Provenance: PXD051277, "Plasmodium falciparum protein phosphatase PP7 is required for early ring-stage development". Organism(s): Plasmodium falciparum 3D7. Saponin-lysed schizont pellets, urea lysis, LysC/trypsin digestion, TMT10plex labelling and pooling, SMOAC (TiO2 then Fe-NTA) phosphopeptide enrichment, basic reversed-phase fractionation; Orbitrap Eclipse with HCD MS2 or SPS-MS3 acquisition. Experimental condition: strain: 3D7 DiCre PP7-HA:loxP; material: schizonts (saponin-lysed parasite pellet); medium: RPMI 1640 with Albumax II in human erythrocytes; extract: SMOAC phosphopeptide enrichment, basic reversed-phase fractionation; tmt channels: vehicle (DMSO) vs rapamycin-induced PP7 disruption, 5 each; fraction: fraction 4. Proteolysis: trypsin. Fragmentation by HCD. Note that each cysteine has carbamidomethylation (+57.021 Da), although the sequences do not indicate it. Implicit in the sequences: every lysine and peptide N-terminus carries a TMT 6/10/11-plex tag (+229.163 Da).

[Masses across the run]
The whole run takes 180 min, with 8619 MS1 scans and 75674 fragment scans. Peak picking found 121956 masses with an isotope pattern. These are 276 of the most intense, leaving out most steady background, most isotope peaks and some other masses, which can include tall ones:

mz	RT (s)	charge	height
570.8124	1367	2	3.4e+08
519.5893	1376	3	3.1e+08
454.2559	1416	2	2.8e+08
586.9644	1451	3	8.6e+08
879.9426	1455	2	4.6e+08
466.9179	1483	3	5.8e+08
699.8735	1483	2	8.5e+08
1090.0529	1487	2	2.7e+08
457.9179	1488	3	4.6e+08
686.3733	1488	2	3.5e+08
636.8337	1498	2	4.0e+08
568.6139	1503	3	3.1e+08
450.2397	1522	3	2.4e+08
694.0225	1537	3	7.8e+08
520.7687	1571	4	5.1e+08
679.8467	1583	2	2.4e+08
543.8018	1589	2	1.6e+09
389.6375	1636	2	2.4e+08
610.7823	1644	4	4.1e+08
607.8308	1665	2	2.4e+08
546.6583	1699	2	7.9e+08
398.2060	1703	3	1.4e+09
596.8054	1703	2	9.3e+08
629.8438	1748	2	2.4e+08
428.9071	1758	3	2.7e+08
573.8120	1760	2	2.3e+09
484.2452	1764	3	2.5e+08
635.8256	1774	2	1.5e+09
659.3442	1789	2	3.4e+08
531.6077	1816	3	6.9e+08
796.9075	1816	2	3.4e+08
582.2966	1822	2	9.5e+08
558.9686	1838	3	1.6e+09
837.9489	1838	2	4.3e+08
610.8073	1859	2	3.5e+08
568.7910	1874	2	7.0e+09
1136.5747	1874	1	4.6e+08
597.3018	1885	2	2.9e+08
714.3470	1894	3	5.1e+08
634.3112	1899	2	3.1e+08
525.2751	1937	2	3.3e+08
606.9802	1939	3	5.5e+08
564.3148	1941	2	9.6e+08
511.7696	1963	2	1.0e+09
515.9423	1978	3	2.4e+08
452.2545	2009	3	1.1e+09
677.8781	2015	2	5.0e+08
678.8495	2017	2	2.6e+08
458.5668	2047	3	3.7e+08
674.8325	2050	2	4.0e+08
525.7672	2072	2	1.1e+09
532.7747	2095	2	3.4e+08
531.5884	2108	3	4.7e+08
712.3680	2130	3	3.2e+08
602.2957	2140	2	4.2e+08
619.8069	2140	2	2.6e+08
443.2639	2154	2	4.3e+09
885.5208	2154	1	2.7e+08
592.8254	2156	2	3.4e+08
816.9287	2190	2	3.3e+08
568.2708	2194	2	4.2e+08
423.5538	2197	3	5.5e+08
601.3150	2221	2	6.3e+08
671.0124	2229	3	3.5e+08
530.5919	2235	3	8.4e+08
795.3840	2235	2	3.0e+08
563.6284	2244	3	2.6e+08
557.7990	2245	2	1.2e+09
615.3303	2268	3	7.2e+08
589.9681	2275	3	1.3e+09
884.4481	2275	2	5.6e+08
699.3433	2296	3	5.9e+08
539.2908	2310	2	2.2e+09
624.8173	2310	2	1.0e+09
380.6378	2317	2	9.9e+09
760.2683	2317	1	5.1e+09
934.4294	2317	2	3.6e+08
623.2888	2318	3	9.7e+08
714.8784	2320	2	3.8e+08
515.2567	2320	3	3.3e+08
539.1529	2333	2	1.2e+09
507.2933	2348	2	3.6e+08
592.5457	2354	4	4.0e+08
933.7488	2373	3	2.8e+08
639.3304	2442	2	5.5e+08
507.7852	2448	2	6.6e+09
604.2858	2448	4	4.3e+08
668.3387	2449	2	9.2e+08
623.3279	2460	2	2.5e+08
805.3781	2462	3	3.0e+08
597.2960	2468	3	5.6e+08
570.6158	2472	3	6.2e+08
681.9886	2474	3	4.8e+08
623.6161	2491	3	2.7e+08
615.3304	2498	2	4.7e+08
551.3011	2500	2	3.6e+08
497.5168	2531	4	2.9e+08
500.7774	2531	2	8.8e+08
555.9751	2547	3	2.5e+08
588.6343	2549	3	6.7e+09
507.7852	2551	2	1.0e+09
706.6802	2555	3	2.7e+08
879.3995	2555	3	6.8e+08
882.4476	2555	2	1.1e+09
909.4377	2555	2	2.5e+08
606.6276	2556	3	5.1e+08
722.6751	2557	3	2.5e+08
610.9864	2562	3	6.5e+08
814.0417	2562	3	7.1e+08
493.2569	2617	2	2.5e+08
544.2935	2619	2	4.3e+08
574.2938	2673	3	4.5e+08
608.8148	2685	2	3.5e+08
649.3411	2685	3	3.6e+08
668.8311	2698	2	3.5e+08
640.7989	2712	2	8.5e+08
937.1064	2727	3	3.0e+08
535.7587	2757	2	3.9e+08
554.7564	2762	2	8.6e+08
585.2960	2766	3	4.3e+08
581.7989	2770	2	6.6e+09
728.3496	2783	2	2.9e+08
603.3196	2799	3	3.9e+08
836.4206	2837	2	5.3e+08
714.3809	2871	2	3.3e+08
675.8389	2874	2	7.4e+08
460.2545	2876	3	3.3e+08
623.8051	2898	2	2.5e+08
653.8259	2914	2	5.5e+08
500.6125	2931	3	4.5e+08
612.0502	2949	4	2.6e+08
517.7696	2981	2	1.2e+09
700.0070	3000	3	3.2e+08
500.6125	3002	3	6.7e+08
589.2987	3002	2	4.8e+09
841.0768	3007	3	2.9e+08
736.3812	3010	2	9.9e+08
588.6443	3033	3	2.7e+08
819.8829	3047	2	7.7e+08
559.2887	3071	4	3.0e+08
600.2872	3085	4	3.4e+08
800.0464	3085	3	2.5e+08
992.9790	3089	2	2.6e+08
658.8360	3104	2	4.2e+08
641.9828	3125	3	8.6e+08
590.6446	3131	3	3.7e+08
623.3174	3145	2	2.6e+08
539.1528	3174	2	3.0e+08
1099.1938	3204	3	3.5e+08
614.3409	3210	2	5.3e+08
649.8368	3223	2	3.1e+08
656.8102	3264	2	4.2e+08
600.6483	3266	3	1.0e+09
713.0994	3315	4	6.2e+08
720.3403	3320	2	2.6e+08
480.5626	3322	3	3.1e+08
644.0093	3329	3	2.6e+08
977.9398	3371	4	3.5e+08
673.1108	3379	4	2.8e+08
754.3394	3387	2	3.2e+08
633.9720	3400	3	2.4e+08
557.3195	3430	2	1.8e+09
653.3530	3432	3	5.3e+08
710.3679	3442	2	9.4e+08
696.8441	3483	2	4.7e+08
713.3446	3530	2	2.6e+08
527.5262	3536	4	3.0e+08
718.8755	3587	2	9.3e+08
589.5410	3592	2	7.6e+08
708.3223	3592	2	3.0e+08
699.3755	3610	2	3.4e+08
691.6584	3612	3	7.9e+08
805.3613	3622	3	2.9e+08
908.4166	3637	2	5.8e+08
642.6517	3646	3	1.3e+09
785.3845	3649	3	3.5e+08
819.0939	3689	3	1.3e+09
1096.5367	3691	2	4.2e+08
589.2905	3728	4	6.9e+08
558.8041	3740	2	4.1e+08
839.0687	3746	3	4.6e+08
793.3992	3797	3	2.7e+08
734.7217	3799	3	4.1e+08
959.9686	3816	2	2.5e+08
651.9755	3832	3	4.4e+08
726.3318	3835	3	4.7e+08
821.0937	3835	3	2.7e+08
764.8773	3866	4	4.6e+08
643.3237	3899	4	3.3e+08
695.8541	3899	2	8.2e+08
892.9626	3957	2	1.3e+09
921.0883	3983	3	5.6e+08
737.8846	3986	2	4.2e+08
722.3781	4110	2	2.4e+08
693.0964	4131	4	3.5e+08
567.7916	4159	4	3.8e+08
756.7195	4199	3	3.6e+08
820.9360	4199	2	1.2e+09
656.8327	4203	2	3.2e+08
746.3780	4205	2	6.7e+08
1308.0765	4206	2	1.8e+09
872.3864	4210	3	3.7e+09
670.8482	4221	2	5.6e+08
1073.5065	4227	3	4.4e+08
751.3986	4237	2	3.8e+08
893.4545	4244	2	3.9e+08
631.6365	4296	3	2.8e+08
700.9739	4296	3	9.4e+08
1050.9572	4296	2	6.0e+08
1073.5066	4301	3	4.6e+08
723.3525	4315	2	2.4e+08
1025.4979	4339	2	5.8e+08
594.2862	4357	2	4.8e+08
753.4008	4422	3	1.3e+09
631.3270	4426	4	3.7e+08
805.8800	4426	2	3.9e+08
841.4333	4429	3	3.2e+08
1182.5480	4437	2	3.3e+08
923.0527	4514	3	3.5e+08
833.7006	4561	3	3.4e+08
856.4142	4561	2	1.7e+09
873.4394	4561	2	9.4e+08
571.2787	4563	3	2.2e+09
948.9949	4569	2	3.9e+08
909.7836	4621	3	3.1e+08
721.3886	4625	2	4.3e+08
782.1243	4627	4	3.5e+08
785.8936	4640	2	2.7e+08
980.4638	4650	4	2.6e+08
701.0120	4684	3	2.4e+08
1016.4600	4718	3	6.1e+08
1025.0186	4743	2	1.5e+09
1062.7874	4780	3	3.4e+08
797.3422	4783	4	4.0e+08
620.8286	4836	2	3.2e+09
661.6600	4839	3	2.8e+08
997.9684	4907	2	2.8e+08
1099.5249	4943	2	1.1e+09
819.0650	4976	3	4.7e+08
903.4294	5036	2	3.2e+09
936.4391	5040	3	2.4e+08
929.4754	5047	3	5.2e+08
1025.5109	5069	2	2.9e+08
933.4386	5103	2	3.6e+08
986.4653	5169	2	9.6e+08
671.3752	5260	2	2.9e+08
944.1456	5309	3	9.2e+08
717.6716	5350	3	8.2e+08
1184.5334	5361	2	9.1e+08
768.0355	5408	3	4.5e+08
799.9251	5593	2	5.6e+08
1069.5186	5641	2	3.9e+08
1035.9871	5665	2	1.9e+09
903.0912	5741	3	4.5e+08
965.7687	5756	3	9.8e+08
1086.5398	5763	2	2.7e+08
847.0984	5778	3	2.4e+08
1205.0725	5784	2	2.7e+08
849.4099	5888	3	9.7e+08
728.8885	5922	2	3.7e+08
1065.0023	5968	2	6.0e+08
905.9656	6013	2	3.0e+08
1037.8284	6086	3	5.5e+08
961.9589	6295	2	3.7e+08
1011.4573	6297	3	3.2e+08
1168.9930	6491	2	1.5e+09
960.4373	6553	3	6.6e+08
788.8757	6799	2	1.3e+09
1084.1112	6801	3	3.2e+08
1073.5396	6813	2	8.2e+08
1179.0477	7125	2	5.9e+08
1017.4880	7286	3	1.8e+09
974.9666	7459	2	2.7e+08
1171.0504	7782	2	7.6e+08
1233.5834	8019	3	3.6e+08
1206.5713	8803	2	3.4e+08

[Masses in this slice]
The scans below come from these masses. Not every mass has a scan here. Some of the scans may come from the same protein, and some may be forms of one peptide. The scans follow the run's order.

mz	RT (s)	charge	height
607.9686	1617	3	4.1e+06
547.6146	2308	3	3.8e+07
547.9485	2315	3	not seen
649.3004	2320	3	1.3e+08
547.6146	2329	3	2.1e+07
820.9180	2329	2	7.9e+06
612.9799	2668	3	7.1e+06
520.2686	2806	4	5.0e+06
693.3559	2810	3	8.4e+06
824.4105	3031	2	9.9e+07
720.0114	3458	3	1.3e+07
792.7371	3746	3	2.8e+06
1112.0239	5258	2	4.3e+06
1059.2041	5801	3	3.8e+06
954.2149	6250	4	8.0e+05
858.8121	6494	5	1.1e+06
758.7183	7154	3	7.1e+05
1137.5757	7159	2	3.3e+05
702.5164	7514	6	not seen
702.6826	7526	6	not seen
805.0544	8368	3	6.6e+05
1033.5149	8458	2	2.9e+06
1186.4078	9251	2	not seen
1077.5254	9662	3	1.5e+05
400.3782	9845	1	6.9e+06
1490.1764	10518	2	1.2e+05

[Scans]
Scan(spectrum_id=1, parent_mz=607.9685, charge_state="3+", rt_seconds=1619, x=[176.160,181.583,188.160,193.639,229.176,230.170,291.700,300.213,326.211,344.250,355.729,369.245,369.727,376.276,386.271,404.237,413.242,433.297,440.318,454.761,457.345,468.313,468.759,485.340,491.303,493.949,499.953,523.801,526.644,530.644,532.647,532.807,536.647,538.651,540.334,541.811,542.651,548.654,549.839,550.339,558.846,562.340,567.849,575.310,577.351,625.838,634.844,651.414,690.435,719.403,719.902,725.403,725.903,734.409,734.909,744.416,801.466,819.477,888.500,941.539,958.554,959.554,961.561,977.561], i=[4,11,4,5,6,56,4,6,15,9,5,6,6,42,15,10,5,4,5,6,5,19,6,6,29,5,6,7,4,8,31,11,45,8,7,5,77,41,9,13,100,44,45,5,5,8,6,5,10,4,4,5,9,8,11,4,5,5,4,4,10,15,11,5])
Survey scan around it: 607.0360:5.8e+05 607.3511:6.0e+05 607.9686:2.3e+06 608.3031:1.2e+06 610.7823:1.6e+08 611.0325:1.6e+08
Explained peaks: none
Best hit: no confident match

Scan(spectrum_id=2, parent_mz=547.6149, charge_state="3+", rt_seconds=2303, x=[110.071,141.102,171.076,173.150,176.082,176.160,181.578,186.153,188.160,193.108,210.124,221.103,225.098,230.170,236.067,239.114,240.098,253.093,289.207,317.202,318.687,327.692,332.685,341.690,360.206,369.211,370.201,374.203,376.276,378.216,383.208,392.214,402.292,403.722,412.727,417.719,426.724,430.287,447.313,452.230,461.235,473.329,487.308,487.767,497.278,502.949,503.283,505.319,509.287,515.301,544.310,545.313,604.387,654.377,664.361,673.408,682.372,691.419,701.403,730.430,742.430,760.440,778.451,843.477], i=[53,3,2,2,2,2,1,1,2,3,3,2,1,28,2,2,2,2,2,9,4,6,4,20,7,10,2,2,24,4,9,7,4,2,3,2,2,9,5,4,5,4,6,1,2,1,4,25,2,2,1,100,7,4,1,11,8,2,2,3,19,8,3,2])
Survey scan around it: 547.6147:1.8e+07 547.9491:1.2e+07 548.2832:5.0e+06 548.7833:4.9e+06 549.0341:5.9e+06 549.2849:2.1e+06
Explained peaks: {"545.313": "b3", "110.071": "H immonium", "230.170": "cleaved tag", "505.319": "y2", "376.276": "y1", "341.690": "b4++", "673.408": "y4-H2O", "383.208": "b5-H2O++", "317.202": "b1", "430.287": "b2", "682.372": "b4", "760.440": "y5-H3PO4", "604.387": "y3", "392.214": "b5++", "487.308": "y2-H2O", "654.377": "a4", "332.685": "b4-H2O++", "402.292": "a2", "426.724": "b6-H3PO4++", "289.207": "a1", "691.419": "y4", "253.093": "int DH", "239.114": "int HT", "221.103": "int HT-H2O", "225.098": "int DH-CO", "664.361": "b4-H2O"}
Best hit: SLDHTS(+79.97)SVEK
Reliability: possible, 50%
Not ruled out: SLDHT(+79.97)SSVEK - possible, 45%
These differ only in where the modification sits.

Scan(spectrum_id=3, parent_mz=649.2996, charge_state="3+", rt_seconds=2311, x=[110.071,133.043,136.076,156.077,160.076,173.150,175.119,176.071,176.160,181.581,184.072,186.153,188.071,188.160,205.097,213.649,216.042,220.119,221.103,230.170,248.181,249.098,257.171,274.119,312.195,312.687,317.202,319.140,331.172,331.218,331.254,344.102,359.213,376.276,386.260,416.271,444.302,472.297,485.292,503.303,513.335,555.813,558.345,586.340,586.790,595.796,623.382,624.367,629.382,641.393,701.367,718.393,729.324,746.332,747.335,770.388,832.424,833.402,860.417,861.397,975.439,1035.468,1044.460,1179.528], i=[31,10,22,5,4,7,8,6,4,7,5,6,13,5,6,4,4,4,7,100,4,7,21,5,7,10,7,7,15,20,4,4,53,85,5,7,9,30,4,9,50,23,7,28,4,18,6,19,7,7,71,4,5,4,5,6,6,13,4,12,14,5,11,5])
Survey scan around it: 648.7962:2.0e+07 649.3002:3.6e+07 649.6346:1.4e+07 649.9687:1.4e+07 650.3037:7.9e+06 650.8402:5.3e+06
Explained peaks: {"230.170": "cleaved tag", "376.276": "y1", "701.367": "b4", "359.213": "b1", "513.335": "y2", "110.071": "H immonium", "472.297": "b2", "586.340": "b3", "136.076": "Y immonium", "257.171": "y2++", "331.218": "a1", "624.367": "y3-NH3", "975.439": "b6", "833.402": "a5", "861.397": "b5", "1044.460": "b7-H2O", "312.687": "y3-NH3++", "133.043": "C(cam) immonium", "444.302": "a2", "558.345": "a3", "641.393": "y3", "623.382": "y3-H2O", "216.042": "Y(ph) immonium"}
Best hit: ELNDCNSY(+79.97)QHK
Reliability: possible, 55%
Not ruled out: ELNDCNS(+79.97)YQHK - possible, 40%
These differ only in where the modification sits.

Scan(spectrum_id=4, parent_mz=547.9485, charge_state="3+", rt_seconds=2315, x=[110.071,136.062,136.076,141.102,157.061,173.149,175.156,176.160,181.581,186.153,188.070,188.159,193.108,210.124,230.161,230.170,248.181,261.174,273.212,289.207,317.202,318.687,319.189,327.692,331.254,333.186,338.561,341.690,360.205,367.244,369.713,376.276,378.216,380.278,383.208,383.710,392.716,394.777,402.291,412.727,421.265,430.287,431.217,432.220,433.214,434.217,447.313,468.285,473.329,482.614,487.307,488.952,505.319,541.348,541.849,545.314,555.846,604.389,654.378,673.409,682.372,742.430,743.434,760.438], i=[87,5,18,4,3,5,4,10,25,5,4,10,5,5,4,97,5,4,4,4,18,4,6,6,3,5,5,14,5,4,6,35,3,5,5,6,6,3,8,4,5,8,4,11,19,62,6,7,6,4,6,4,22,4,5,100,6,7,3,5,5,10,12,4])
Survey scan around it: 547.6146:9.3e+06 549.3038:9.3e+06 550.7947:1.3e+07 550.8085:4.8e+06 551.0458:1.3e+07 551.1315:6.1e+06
Explained peaks: {"545.314": "b3", "230.170": "cleaved tag", "110.071": "H immonium", "376.276": "y1", "505.319": "y2", "317.202": "b1", "341.690": "b4++", "402.291": "a2", "430.287": "b2", "604.389": "y3", "383.710": "b5-H3PO4++ iso1", "487.307": "y2-H2O", "673.409": "y4-H2O", "682.372": "b4", "383.208": "b5-H3PO4++", "289.207": "a1", "760.438": "y5-H2O", "654.378": "a4"}
Best hit: SLDHT(+79.97)SSVEK with an M+1 precursor
Reliability: possible, 40%
Not ruled out: SLDHTSS(+79.97)VEK with an M+1 precursor - possible, 40%; SLDHTS(+79.97)SVEK with an M+1 precursor - unlikely, 20%
These differ only in where the modification sits.

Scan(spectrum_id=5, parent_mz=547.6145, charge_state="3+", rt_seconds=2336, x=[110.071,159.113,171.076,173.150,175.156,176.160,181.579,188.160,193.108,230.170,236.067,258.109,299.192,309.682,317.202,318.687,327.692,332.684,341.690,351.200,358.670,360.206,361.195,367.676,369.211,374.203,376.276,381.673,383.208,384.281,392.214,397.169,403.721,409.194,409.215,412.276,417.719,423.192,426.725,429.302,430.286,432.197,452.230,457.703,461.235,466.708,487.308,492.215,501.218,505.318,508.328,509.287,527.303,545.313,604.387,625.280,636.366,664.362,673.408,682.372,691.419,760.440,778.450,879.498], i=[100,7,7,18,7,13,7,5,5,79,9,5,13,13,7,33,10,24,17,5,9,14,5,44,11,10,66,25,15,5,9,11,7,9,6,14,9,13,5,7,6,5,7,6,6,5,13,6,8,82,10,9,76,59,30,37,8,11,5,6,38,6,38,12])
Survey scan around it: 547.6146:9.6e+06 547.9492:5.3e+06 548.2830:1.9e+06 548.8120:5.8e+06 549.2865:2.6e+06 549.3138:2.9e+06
Explained peaks: {"110.071": "H immonium", "505.318": "y2", "230.170": "cleaved tag", "527.303": "b3-H3PO4", "376.276": "y1", "778.450": "y5", "691.419": "y4", "625.280": "b3", "604.387": "y3", "381.673": "b4++", "332.684": "b4-H3PO4++", "383.208": "b5-H3PO4++", "412.276": "b2-H3PO4", "423.192": "b5-H2O++", "487.308": "y2-H2O", "879.498": "y6", "664.362": "b4-H3PO4", "397.169": "b1", "760.440": "y5-H2O", "432.197": "b5++", "673.408": "y4-H2O", "466.708": "b6-H2O++", "426.725": "b6-H3PO4++"}
Best hit: S(+79.97)LDHTSSVEK
Reliability: confident, 99%

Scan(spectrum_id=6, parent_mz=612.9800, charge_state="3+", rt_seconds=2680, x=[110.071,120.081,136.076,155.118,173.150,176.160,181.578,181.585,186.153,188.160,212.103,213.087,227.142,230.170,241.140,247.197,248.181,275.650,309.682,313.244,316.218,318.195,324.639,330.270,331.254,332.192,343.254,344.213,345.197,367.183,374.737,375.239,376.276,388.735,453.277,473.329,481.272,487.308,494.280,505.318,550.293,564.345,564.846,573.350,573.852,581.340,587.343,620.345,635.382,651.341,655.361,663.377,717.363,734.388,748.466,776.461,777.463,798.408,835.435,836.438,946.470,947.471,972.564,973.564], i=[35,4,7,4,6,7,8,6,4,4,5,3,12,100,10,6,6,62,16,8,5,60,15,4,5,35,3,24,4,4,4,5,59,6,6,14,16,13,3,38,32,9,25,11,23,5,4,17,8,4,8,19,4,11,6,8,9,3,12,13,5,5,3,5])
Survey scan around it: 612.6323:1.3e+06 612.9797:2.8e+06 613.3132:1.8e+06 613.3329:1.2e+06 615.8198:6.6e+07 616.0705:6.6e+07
Explained peaks: {"230.170": "cleaved tag", "275.650": "b3-H3PO4++", "376.276": "y1", "505.318": "y2", "110.071": "H immonium", "332.192": "b4-H3PO4++", "550.293": "b3-H3PO4", "344.213": "b1", "663.377": "b4-H3PO4", "620.345": "y3", "481.272": "b2", "324.639": "b3++", "487.308": "y2-H2O", "835.435": "y5", "734.388": "y4", "241.140": "b2++", "776.461": "b5-H3PO4", "388.735": "b5-H3PO4++", "453.277": "a2", "946.470": "y6-NH3", "947.471": "y6-NH3 iso1", "316.218": "a1", "717.363": "y4-NH3"}
Best hit: NHS(+79.97)LLQTNDEK
Reliability: confident, 99%

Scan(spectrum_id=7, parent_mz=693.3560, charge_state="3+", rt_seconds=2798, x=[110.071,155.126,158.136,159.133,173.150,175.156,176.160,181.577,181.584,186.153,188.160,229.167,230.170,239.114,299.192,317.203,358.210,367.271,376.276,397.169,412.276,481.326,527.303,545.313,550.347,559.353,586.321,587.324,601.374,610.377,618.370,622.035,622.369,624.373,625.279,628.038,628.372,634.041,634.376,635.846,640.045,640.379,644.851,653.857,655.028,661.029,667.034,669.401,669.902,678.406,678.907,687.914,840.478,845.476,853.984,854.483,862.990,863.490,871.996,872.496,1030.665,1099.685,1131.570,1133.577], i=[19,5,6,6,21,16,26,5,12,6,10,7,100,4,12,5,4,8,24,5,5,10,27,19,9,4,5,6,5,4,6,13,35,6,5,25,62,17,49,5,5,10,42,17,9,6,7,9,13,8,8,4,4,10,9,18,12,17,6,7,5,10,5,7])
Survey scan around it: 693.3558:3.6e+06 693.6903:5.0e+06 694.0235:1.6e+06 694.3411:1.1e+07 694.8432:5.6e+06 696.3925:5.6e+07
Compared with scan 5, this peptide measures about 437.22 Da heavier. Recurring here: that scan's b1, b3 and y1.
Explained peaks: {"230.170": "cleaved tag", "527.303": "b3-H3PO4", "376.276": "y1", "110.071": "H immonium", "481.326": "y4++", "678.907": "y8-H3PO4++ iso1", "678.406": "y8-H3PO4++", "367.271": "y2++", "412.276": "b2-H3PO4", "1030.665": "y5-H3PO4", "625.279": "b3", "397.169": "b1", "559.353": "y6-H3PO4++"}
Best hit: S(+79.97)LDHTSS(+79.97)VEKK
Reliability: likely, 65%
Not ruled out: S(+79.97)LDHTS(+79.97)SVEKK - unlikely, 15%; something unlisted - unlikely, 20%
These differ only in where the modification sits.

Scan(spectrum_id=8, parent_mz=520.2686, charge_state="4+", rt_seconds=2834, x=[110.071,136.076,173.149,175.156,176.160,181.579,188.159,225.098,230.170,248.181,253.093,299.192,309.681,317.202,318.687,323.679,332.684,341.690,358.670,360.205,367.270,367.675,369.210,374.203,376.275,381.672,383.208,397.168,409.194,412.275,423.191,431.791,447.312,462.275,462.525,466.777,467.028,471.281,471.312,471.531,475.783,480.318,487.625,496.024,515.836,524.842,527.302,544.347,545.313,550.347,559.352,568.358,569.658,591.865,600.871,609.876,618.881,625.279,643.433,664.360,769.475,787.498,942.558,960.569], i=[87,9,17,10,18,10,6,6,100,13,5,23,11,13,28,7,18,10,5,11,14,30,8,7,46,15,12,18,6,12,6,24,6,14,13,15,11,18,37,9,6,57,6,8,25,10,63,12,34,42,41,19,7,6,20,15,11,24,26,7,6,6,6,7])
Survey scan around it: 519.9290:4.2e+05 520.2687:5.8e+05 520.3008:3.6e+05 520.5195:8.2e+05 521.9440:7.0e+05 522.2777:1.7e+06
Explained peaks: {"230.170": "cleaved tag", "110.071": "H immonium", "527.302": "b3-H3PO4", "376.275": "y1", "559.352": "y6-H3PO4++", "515.836": "y5-H3PO4++", "431.791": "y3++", "625.279": "b3", "397.168": "b1", "332.684": "b4-H3PO4++", "609.876": "y7-H3PO4++", "381.672": "b4++", "367.270": "y2++", "383.208": "b5-H3PO4++", "412.275": "b2-H3PO4", "664.360": "b4-H3PO4", "423.191": "b5-H2O++"}
Best hit: S(+79.97)LDHTSS(+79.97)VEKK
Reliability: possible, 45%
Not ruled out: S(+79.97)LDHTS(+79.97)SVEKK - unlikely, 30%; S(+79.97)LDHT(+79.97)SSVEKK - unlikely, 25%
These differ only in where the modification sits.

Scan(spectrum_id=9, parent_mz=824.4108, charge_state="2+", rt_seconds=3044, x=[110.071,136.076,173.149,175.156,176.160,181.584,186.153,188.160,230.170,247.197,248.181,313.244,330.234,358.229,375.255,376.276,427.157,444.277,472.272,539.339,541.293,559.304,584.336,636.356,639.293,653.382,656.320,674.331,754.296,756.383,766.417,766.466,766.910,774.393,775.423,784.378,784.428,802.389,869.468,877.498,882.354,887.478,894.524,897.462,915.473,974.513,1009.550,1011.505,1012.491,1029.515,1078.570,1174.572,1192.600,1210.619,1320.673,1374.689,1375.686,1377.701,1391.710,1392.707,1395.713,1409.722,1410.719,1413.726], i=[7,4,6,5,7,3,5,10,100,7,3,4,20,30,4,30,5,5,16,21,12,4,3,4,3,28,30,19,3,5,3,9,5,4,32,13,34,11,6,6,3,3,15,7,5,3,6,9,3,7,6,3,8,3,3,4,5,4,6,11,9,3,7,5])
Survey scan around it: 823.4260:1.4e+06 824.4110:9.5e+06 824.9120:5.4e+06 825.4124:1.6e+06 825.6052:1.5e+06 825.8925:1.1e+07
Explained peaks: {"230.170": "cleaved tag", "775.423": "p-H3PO4++", "376.276": "y1", "656.320": "b4-H3PO4", "358.229": "b1", "653.382": "y3", "539.339": "y2", "330.234": "a1", "472.272": "b2", "894.524": "y5", "784.378": "b5-H3PO4", "541.293": "b3-H3PO4", "1011.505": "b7-H3PO4", "766.466": "y4", "897.462": "b6-H3PO4", "877.498": "y5-NH3", "1009.550": "y6", "1078.570": "y7-H3PO4", "444.277": "a2", "636.356": "y3-NH3", "136.076": "Y immonium", "1174.572": "b8-H3PO4", "754.296": "b4", "882.354": "b5"}
Best hit: QNS(+79.97)DQINYK
Reliability: confident, 99%

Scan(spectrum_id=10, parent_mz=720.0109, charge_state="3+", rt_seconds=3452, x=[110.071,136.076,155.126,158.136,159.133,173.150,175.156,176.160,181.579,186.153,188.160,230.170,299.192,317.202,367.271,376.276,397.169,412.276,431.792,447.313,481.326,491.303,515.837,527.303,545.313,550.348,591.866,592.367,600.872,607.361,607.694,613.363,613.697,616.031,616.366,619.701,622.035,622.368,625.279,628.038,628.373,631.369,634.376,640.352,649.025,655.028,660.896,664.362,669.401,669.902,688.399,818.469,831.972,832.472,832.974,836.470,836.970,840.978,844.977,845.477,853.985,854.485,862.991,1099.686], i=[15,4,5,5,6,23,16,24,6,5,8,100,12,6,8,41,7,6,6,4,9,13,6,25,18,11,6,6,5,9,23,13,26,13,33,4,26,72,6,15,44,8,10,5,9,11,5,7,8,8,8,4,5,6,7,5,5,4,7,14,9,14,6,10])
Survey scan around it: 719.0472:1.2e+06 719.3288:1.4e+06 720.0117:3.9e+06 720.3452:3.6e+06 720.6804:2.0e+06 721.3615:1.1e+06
Relative to scan 5, the neutral mass is about 517.19 Da heavier. The peaks in common include that scan's b1, b3 and y1.
Explained peaks: {"230.170": "cleaved tag", "376.276": "y1", "527.303": "b3-H3PO4", "110.071": "H immonium", "481.326": "y4++", "367.271": "y2++", "664.362": "b4-H3PO4", "397.169": "b1", "431.792": "y3++", "625.279": "b3", "412.276": "b2-H3PO4", "515.837": "y5-H3PO4++"}
Best hit: S(+79.97)LDHTS(+79.97)S(+79.97)VEKK
Reliability: possible, 50%
Not ruled out: S(+79.97)LDHT(+79.97)SS(+79.97)VEKK - unlikely, 35%; S(+79.97)LDHT(+79.97)S(+79.97)SVEKK - unlikely, 10%
These differ only in where the modification sits.

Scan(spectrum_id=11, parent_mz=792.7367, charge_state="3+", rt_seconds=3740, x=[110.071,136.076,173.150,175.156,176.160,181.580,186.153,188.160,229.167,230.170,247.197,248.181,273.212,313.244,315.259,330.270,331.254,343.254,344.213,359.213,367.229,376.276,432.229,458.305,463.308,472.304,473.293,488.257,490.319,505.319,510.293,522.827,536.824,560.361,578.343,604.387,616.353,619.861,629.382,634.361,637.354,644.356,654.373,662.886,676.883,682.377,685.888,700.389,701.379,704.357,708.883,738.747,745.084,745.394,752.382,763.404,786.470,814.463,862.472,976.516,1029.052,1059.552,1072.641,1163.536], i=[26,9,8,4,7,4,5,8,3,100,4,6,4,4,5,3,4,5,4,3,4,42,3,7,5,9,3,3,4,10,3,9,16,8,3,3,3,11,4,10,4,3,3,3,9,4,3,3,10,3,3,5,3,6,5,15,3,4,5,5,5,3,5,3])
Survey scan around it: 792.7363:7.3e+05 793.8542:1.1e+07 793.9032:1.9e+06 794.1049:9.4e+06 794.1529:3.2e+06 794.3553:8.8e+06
Explained peaks: {"230.170": "cleaved tag", "376.276": "y1", "536.824": "b5++", "763.404": "y4", "634.361": "y3", "505.319": "y2", "472.304": "b4++", "745.394": "y4-H2O", "1072.641": "b5", "343.254": "b1", "976.516": "y6", "315.259": "a1", "862.472": "y5", "1059.552": "y7-H3PO4", "708.883": "b8-H3PO4++", "616.353": "y3-H2O"}
Best hit: IKNEEM(+15.99)T(+79.97)NVEEEK
Reliability: confident, 99%

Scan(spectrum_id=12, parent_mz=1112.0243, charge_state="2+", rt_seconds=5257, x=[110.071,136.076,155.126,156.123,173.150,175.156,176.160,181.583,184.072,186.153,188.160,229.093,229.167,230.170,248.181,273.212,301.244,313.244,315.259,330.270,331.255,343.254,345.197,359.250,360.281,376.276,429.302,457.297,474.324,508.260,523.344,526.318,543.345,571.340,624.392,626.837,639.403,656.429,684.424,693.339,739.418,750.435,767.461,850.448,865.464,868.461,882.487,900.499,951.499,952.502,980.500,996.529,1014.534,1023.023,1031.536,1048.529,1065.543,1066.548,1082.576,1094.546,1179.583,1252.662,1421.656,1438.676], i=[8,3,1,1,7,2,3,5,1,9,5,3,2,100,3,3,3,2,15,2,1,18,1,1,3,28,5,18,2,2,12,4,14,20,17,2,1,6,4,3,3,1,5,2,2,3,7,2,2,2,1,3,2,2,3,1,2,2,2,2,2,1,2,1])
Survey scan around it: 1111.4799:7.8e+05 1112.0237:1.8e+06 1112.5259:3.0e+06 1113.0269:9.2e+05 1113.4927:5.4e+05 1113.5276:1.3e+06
Explained peaks: {"230.170": "cleaved tag", "376.276": "y1", "571.340": "b3", "343.254": "b1", "457.297": "b2", "624.392": "y3", "315.259": "a1", "543.345": "a3", "523.344": "y2", "882.487": "b6-H3PO4", "656.429": "a4", "767.461": "b5-H3PO4", "429.302": "a2", "684.424": "b4", "229.093": "int NN", "739.418": "y4", "868.461": "y5", "996.529": "b7-H3PO4", "1179.583": "y8-CH4SO", "952.502": "y6-CH4SO iso1", "1066.548": "y7-CH4SO iso1", "850.448": "y5-H2O", "951.499": "y6-CH4SO", "1065.543": "y7-CH4SO", "359.250": "y1-NH3"}
Best hit: LNNIT(+79.97)DNNM(+15.99)EDTFK
Reliability: confident, 99%

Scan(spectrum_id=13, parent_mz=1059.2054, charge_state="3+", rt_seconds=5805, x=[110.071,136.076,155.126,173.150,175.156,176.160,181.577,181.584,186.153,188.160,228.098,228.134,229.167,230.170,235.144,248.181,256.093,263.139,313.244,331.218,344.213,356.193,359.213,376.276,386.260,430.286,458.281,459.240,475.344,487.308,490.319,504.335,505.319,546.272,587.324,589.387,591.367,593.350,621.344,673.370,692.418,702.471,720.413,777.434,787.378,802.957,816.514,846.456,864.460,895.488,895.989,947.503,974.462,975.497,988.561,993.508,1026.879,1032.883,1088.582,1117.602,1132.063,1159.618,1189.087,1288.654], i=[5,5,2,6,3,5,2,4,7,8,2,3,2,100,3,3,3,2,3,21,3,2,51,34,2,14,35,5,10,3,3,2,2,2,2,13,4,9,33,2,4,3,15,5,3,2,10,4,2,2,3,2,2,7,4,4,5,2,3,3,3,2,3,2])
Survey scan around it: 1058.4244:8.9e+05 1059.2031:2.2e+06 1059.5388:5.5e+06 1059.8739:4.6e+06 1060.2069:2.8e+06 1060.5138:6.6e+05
Explained peaks: {"230.170": "cleaved tag", "359.213": "b1", "458.281": "b2", "376.276": "y1", "621.344": "b3", "331.218": "a1", "720.413": "b4", "430.286": "a2", "589.387": "y3", "475.344": "y2", "816.514": "y5", "593.350": "a3", "975.497": "b7-H3PO4", "777.434": "b5", "136.076": "Y immonium", "988.561": "y7", "846.456": "b6-H3PO4", "692.418": "a4", "702.471": "y4", "228.134": "int NI", "235.144": "int VY-CO", "895.989": "y12++ iso1", "1117.602": "y8", "487.308": "int EK", "1088.582": "b8-H3PO4", "1288.654": "b10-H3PO4", "263.139": "int VY", "673.370": "int EGEK", "895.488": "y12++", "1159.618": "b9-H3PO4"}
Best hit: EVYVGS(+79.97)EIAEGEKEEGDNINVK
Reliability: confident, 99%

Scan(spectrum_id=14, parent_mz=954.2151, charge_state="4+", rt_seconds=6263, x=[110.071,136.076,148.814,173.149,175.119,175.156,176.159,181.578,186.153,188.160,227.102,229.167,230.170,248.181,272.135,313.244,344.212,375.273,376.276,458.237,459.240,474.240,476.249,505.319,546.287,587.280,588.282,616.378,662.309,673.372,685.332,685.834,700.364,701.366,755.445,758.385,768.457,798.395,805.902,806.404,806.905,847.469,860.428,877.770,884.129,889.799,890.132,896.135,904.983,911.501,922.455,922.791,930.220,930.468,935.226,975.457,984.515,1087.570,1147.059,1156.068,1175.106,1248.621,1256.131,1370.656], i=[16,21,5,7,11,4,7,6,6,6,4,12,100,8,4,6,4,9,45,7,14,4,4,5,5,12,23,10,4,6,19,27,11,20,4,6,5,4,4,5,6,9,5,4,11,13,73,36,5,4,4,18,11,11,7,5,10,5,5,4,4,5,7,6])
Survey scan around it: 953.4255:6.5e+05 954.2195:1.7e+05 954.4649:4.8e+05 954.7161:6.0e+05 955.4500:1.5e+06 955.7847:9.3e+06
Explained peaks: {"230.170": "cleaved tag", "685.834": "b9++ iso1", "136.076": "Y immonium", "685.332": "b9++", "175.119": "y1", "616.378": "y5", "806.905": "b11++ iso2", "806.404": "b11++ iso1", "546.287": "b7++", "1087.570": "y9", "474.240": "b2", "272.135": "y2-NH3", "805.902": "b11++", "798.395": "b5-NH3"}
Best hit: EDRGQYLYDIQY(+79.97)ENKGTDEINDTIINR
Reliability: likely, 80%
Not ruled out: EDRGQYLYDIQYENKGT(+79.97)DEINDTIINR - unlikely, 10%
These differ only in where the modification sits.

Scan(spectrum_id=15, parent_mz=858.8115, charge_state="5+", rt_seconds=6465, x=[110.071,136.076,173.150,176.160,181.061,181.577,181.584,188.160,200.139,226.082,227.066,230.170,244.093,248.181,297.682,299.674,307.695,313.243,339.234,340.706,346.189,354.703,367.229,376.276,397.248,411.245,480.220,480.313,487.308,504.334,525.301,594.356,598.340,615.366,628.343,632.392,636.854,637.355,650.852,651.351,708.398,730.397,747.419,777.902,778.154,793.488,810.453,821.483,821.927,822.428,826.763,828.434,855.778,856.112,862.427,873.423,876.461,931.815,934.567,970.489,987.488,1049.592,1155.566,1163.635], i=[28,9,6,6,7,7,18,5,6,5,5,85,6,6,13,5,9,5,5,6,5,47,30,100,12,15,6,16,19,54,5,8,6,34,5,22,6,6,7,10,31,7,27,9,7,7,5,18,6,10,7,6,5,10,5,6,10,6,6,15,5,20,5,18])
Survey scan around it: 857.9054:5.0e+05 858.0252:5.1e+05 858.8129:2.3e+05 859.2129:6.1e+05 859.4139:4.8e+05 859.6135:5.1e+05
Explained peaks: {"376.276": "y1", "230.170": "cleaved tag", "504.334": "y2", "354.703": "b4++", "615.366": "y3-NH3", "708.398": "b4", "367.229": "b1", "110.071": "H immonium", "747.419": "y4", "632.392": "y3", "1049.592": "b7", "487.308": "y2-NH3", "821.483": "b5", "1163.635": "b8", "480.313": "b2", "411.245": "b5++", "297.682": "b3++", "876.461": "y5", "822.428": "b12++ iso1", "651.351": "b9++ iso1", "594.356": "b3", "730.397": "y4-NH3", "650.852": "b9++", "793.488": "a5", "480.220": "int IDNH", "244.093": "int DQ", "821.927": "b12++", "934.567": "b6", "346.189": "b4-NH3++", "987.488": "y6-NH3", "525.301": "b7++", "339.234": "a1"}
Best hit: HINNIIDNHINDHS(+79.97)KEET(+79.97)LDDISQEDQQK
Reliability: possible, 40%
Not ruled out: HINNIIDNHINDHS(+79.97)KEETLDDIS(+79.97)QEDQQK - unlikely, 35%; HINNIIDNHINDHSKEET(+79.97)LDDIS(+79.97)QEDQQK - unlikely, 25%
These differ only in where the modification sits.

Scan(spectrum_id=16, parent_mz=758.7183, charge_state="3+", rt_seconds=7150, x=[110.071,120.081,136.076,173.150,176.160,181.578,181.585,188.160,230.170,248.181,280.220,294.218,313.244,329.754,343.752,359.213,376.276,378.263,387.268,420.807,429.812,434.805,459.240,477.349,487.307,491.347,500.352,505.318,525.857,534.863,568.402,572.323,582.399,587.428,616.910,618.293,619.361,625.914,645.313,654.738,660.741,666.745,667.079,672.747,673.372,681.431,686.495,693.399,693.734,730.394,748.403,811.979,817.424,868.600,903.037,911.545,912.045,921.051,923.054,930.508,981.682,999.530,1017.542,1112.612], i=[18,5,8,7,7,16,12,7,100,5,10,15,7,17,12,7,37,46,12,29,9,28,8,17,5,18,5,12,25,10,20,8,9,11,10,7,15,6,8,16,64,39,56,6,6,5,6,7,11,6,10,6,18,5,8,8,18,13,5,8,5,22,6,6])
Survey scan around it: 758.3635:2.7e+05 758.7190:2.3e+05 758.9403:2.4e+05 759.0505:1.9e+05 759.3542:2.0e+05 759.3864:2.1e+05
Explained peaks: {"230.170": "cleaved tag", "378.263": "b3-H3PO4++", "376.276": "y1", "434.805": "b4-H3PO4++", "817.424": "y5-H3PO4", "491.347": "b5-H3PO4++", "294.218": "b1++", "619.361": "y3", "343.752": "b2++", "505.318": "y2", "587.428": "b1", "748.403": "y4", "930.508": "y6-H3PO4", "730.394": "y4-H2O", "686.495": "b2", "487.307": "y2-H2O", "981.682": "b5-H3PO4", "868.600": "b4-H3PO4"}
Best hit: KVS(+79.97)ILS(+79.97)LS(+79.97)ENEK
Reliability: probable, 95%

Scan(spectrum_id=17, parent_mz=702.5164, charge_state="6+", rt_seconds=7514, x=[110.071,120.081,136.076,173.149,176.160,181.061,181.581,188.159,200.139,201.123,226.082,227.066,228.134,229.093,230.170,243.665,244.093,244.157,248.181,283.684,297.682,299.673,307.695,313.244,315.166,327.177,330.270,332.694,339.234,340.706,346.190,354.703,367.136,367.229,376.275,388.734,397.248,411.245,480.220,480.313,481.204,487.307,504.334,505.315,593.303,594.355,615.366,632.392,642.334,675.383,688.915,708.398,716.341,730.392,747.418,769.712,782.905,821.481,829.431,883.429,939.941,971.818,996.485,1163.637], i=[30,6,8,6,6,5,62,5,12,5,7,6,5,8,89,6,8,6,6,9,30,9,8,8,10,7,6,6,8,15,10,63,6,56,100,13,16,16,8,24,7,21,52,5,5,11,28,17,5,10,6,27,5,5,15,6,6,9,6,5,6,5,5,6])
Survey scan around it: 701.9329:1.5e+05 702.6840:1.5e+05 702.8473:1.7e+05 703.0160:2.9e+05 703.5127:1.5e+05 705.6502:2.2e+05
Explained peaks: {"376.275": "y1", "230.170": "cleaved tag", "354.703": "b4++", "367.229": "b1", "504.334": "y2", "297.682": "b3++", "110.071": "H immonium", "615.366": "y3-NH3", "708.398": "b4", "480.313": "b2", "487.307": "y2-NH3", "632.392": "y3", "411.245": "b5++", "747.418": "y4", "200.139": "int IN-CO", "594.355": "b3", "346.190": "b4-NH3++", "821.481": "b5", "229.093": "int NN", "480.220": "int IDNH", "339.234": "a1", "244.093": "int DQ", "367.136": "int DNH", "244.157": "y2-NH3++", "1163.637": "b8", "201.123": "int IS", "228.134": "int IN", "642.334": "b9-NH3++", "730.392": "y4-NH3"}
Best hit: HINNIIDNHINDHS(+79.97)KEETLDDISQEDQQK
Reliability: possible, 40%
Not ruled out: HINNIIDNHINDHSKEETLDDIS(+79.97)QEDQQK - unlikely, 25%; HINNIIDNHINDHSKEET(+79.97)LDDISQEDQQK - unlikely, 25%
These differ only in where the modification sits.

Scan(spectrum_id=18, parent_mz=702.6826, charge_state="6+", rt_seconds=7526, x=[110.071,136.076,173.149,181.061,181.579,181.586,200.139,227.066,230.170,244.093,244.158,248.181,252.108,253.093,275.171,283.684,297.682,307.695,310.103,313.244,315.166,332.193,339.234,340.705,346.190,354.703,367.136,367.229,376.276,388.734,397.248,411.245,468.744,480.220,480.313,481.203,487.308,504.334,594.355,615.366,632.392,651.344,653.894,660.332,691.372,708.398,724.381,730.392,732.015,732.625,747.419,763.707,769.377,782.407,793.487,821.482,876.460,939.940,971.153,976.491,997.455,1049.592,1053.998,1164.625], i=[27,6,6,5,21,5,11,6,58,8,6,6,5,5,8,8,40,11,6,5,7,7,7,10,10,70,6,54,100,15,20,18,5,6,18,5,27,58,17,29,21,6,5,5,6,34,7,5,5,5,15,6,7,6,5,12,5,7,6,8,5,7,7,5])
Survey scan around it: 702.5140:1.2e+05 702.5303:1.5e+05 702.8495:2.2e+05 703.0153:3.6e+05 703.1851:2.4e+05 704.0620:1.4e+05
Explained peaks: {"376.276": "y1", "354.703": "b4++", "230.170": "cleaved tag", "504.334": "y2", "367.229": "b1", "297.682": "b3++", "708.398": "b4", "615.366": "y3-NH3", "110.071": "H immonium", "487.308": "y2-NH3", "632.392": "y3", "480.313": "b2", "411.245": "b5++", "594.355": "b3", "747.419": "y4", "821.482": "b5", "346.190": "b4-NH3++", "244.093": "int DQ", "1049.592": "b7", "339.234": "a1", "480.220": "int N(+0.98)HIN", "651.344": "b9++", "367.136": "int NDH", "691.372": "b4-NH3", "244.158": "y2-NH3++", "730.392": "y4-NH3", "481.203": "int IDN(+0.98)H", "660.332": "y9++", "876.460": "y5", "253.093": "int N(+0.98)H", "793.487": "a5", "1164.625": "b8"}
Best hit: HINNIIDN(+0.98)HINDHS(+79.97)KEETLDDISQEDQQK
Reliability: probable, 85%
Not ruled out: something unlisted - unlikely, 15%

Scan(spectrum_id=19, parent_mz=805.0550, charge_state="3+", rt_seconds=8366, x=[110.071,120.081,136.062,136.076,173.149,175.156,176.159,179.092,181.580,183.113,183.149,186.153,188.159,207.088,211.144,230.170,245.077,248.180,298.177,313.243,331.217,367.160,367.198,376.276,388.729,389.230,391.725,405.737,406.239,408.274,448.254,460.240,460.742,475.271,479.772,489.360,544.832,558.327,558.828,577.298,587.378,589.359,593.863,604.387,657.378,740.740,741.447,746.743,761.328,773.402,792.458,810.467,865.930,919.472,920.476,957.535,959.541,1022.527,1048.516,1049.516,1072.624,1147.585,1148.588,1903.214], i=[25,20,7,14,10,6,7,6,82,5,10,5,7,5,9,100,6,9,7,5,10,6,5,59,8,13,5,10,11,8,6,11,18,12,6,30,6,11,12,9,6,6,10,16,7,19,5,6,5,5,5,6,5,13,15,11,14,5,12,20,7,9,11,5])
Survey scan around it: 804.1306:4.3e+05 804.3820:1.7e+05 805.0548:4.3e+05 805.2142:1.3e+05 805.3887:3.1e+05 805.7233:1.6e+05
Explained peaks: {"230.170": "cleaved tag", "376.276": "y1", "489.360": "y2", "110.071": "H immonium", "120.081": "F immonium", "604.387": "y3", "919.472": "b7-H3PO4", "475.271": "b3", "1048.516": "b8-H3PO4", "1148.588": "b9-H3PO4 iso1", "957.535": "y6-H3PO4", "406.239": "y5-H3PO4++ iso1", "405.737": "y5-H3PO4++", "331.217": "b1", "1147.585": "b9-H3PO4", "657.378": "b5-H3PO4", "810.467": "y5-H3PO4", "741.447": "y4"}
Best hit: TSGLS(+79.97)FDEVLFS(+79.97)HDIK
Reliability: confident, 98%

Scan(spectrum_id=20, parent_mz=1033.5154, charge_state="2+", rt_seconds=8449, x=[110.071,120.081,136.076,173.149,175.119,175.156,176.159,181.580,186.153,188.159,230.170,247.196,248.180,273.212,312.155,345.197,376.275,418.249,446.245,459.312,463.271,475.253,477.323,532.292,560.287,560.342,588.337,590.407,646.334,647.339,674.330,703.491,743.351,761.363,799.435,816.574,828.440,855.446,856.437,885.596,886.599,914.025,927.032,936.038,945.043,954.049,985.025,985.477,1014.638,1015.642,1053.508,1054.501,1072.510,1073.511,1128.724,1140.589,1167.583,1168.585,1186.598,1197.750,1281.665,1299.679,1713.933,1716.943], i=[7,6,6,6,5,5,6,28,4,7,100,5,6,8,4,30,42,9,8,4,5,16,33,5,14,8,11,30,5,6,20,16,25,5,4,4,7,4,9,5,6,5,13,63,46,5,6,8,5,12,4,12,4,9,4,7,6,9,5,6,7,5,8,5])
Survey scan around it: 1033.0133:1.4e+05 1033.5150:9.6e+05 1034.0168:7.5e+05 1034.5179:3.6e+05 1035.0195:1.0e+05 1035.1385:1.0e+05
Explained peaks: {"230.170": "cleaved tag", "376.275": "y1", "477.323": "y2", "345.197": "b1", "590.407": "y3", "743.351": "b5-H3PO4", "674.330": "b4", "703.491": "y4", "560.287": "b3", "856.437": "b6-H3PO4", "418.249": "a2", "446.245": "b2", "985.477": "b7-H3PO4", "1014.638": "y7-H3PO4", "532.292": "a3", "646.334": "a4", "885.596": "y6-H3PO4", "816.574": "y5", "459.312": "y2-H2O"}
Best hit: DTNNS(+79.97)IES(+79.97)IILTK
Reliability: confident, 99%

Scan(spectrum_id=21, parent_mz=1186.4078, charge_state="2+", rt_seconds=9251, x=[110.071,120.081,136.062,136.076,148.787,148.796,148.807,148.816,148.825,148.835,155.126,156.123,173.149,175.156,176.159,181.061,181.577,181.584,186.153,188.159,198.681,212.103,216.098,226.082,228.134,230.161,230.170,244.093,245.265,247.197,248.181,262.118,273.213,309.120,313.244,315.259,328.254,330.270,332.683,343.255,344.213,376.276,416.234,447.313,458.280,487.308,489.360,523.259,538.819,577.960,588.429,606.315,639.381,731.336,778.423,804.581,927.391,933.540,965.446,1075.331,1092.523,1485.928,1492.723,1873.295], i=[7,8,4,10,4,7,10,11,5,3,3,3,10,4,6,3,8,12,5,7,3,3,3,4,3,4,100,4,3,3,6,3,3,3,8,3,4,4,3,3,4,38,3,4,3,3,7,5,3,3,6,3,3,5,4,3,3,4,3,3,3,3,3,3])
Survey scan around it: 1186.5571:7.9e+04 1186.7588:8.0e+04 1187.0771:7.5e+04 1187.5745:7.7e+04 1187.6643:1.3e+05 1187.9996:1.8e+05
Explained peaks: none
Best hit: unassigned

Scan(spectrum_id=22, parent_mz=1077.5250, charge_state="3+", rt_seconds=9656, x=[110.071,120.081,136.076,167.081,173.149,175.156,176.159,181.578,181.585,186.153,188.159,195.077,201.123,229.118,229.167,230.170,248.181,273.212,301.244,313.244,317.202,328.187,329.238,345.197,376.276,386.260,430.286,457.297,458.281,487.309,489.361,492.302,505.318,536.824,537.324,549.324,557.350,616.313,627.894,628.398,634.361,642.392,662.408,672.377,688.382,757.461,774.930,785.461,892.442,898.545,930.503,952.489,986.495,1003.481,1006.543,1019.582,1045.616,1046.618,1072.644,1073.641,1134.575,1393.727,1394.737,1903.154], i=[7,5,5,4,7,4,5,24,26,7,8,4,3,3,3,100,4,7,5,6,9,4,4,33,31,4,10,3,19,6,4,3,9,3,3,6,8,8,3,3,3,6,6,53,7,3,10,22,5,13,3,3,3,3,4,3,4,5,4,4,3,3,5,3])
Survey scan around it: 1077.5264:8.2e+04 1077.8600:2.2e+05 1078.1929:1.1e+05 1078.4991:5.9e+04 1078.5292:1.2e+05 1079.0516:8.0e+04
Explained peaks: {"230.170": "cleaved tag", "672.377": "b4", "345.197": "b1", "376.276": "y1", "785.461": "b5", "458.281": "b2", "898.545": "b6", "430.286": "a2", "774.930": "y9++", "317.202": "a1", "505.318": "y2", "557.350": "b3", "487.309": "y2-H2O", "892.442": "y5", "120.081": "F immonium", "1046.618": "b7 iso1", "328.187": "int IVD", "1045.616": "b7", "634.361": "y3", "1134.575": "y7", "757.461": "a5", "229.118": "int DL", "1003.481": "y6-H2O", "201.123": "int DL-CO"}
Best hit: DIVDLIFS(+79.97)S(+79.97)STN(+0.98)GKIEEEEEK
Reliability: probable, 85%
Not ruled out: something unlisted - unlikely, 15%

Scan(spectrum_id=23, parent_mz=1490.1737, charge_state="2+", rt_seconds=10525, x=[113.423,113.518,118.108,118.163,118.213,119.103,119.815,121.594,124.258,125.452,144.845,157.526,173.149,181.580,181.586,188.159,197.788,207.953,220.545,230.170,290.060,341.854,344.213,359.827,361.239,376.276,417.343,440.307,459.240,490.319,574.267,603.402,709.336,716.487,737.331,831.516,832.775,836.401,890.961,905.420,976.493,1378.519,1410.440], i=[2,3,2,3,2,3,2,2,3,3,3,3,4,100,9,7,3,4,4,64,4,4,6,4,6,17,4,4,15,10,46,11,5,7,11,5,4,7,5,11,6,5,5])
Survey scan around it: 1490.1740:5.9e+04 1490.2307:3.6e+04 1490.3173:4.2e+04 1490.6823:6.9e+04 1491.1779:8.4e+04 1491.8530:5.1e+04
Explained peaks: {"230.170": "cleaved tag", "574.267": "b3", "376.276": "y1", "459.240": "b2", "737.331": "b4", "905.420": "b6-H3PO4", "603.402": "y3", "490.319": "y2", "836.401": "b5", "716.487": "y4", "344.213": "b1", "831.516": "y5", "709.336": "a4"}
Best hit: NDDYVS(+79.97)VS(+79.97)TLGIS(+79.97)NDVDILNK
Reliability: possible, 50%
Not ruled out: NDDYVS(+79.97)VST(+79.97)LGIS(+79.97)NDVDILNK - unlikely, 30%; NDDYVS(+79.97)VS(+79.97)T(+79.97)LGISNDVDILNK - unlikely, 10%; NDDYVSVS(+79.97)T(+79.97)LGIS(+79.97)NDVDILNK - unlikely, 5%
These differ only in where the modification sits.

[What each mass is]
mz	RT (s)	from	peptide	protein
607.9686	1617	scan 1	unknown	-
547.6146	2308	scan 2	SLDHTS(+79.97)SVEK (site uncertain)	WD repeat-containing protein (C6KSR4)
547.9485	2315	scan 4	SLDHT(+79.97)SSVEK with an M+1 precursor (site uncertain)	WD repeat-containing protein (C6KSR4)
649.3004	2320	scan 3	ELNDCNSY(+79.97)QHK (site uncertain)	WD repeat-containing protein (C6KSR4)
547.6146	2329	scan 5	S(+79.97)LDHTSSVEK	WD repeat-containing protein (C6KSR4)
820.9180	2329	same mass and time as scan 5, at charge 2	S(+79.97)LDHTSSVEK	WD repeat-containing protein (C6KSR4)
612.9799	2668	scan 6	NHS(+79.97)LLQTNDEK	Conserved oligomeric Golgi complex subunit 3, putative (Q8IDX3)
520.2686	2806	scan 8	S(+79.97)LDHTSS(+79.97)VEKK (site uncertain)	WD repeat-containing protein (C6KSR4)
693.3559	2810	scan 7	S(+79.97)LDHTSS(+79.97)VEKK (site uncertain)	WD repeat-containing protein (C6KSR4)
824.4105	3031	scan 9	QNS(+79.97)DQINYK	WD repeat-containing protein (C6KSR4)
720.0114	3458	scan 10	S(+79.97)LDHTS(+79.97)S(+79.97)VEKK (site uncertain)	WD repeat-containing protein (C6KSR4)
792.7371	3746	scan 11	IKNEEM(+15.99)T(+79.97)NVEEEK	WD repeat-containing protein (C6KSR4)
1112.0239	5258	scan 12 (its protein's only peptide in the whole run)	LNNIT(+79.97)DNNM(+15.99)EDTFK	EIF6 (rests on one peptide)
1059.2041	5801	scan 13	EVYVGS(+79.97)EIAEGEKEEGDNINVK	WD repeat-containing protein (C6KSR4)
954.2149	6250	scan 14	EDRGQYLYDIQY(+79.97)ENKGTDEINDTIINR (site uncertain)	Conserved oligomeric Golgi complex subunit 3, putative (Q8IDX3)
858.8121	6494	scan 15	HINNIIDNHINDHS(+79.97)KEET(+79.97)LDDISQEDQQK (site uncertain)	Conserved oligomeric Golgi complex subunit 3, putative (Q8IDX3)
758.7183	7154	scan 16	KVS(+79.97)ILS(+79.97)LS(+79.97)ENEK	WD repeat-containing protein (C6KSR4)
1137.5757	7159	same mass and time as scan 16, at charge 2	KVS(+79.97)ILS(+79.97)LS(+79.97)ENEK	WD repeat-containing protein (C6KSR4)
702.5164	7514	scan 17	HINNIIDNHINDHS(+79.97)KEETLDDISQEDQQK (site uncertain)	Conserved oligomeric Golgi complex subunit 3, putative (Q8IDX3)
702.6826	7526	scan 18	HINNIIDN(+0.98)HINDHS(+79.97)KEETLDDISQEDQQK	Conserved oligomeric Golgi complex subunit 3, putative (Q8IDX3)
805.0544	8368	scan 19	TSGLS(+79.97)FDEVLFS(+79.97)HDIK	WD repeat-containing protein (C6KSR4)
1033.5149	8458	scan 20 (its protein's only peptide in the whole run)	DTNNS(+79.97)IES(+79.97)IILTK	FHA domain-containing protein, putative (Q8II28) (rests on one peptide)
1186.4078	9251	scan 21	unknown	-
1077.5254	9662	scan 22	DIVDLIFS(+79.97)S(+79.97)STN(+0.98)GKIEEEEEK	WD repeat-containing protein (C6KSR4)
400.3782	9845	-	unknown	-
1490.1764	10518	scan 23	NDDYVS(+79.97)VS(+79.97)TLGIS(+79.97)NDVDILNK (site uncertain)	WD repeat-containing protein (C6KSR4)

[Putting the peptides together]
- Scans 2, 3, 4, 5, 7, 8, 9, 10, 11, 13, 16, 19, 22 and 23: 10 peptides of WD repeat-containing protein (PF3D7_0606600, C6KSR4). These scans cover residues 361-382, 913-942, 951-961, 989-1004, 1139-1159, 1192-1204, 1265-1276 and 1962-1972 of its 2414 residues.
- Scans 6, 14, 15, 17 and 18: 3 peptides of Conserved oligomeric Golgi complex subunit 3, putative (PF3D7_1335700, Q8IDX3). These scans cover residues 521-549, 746-772 and 880-890 of its 1609 residues.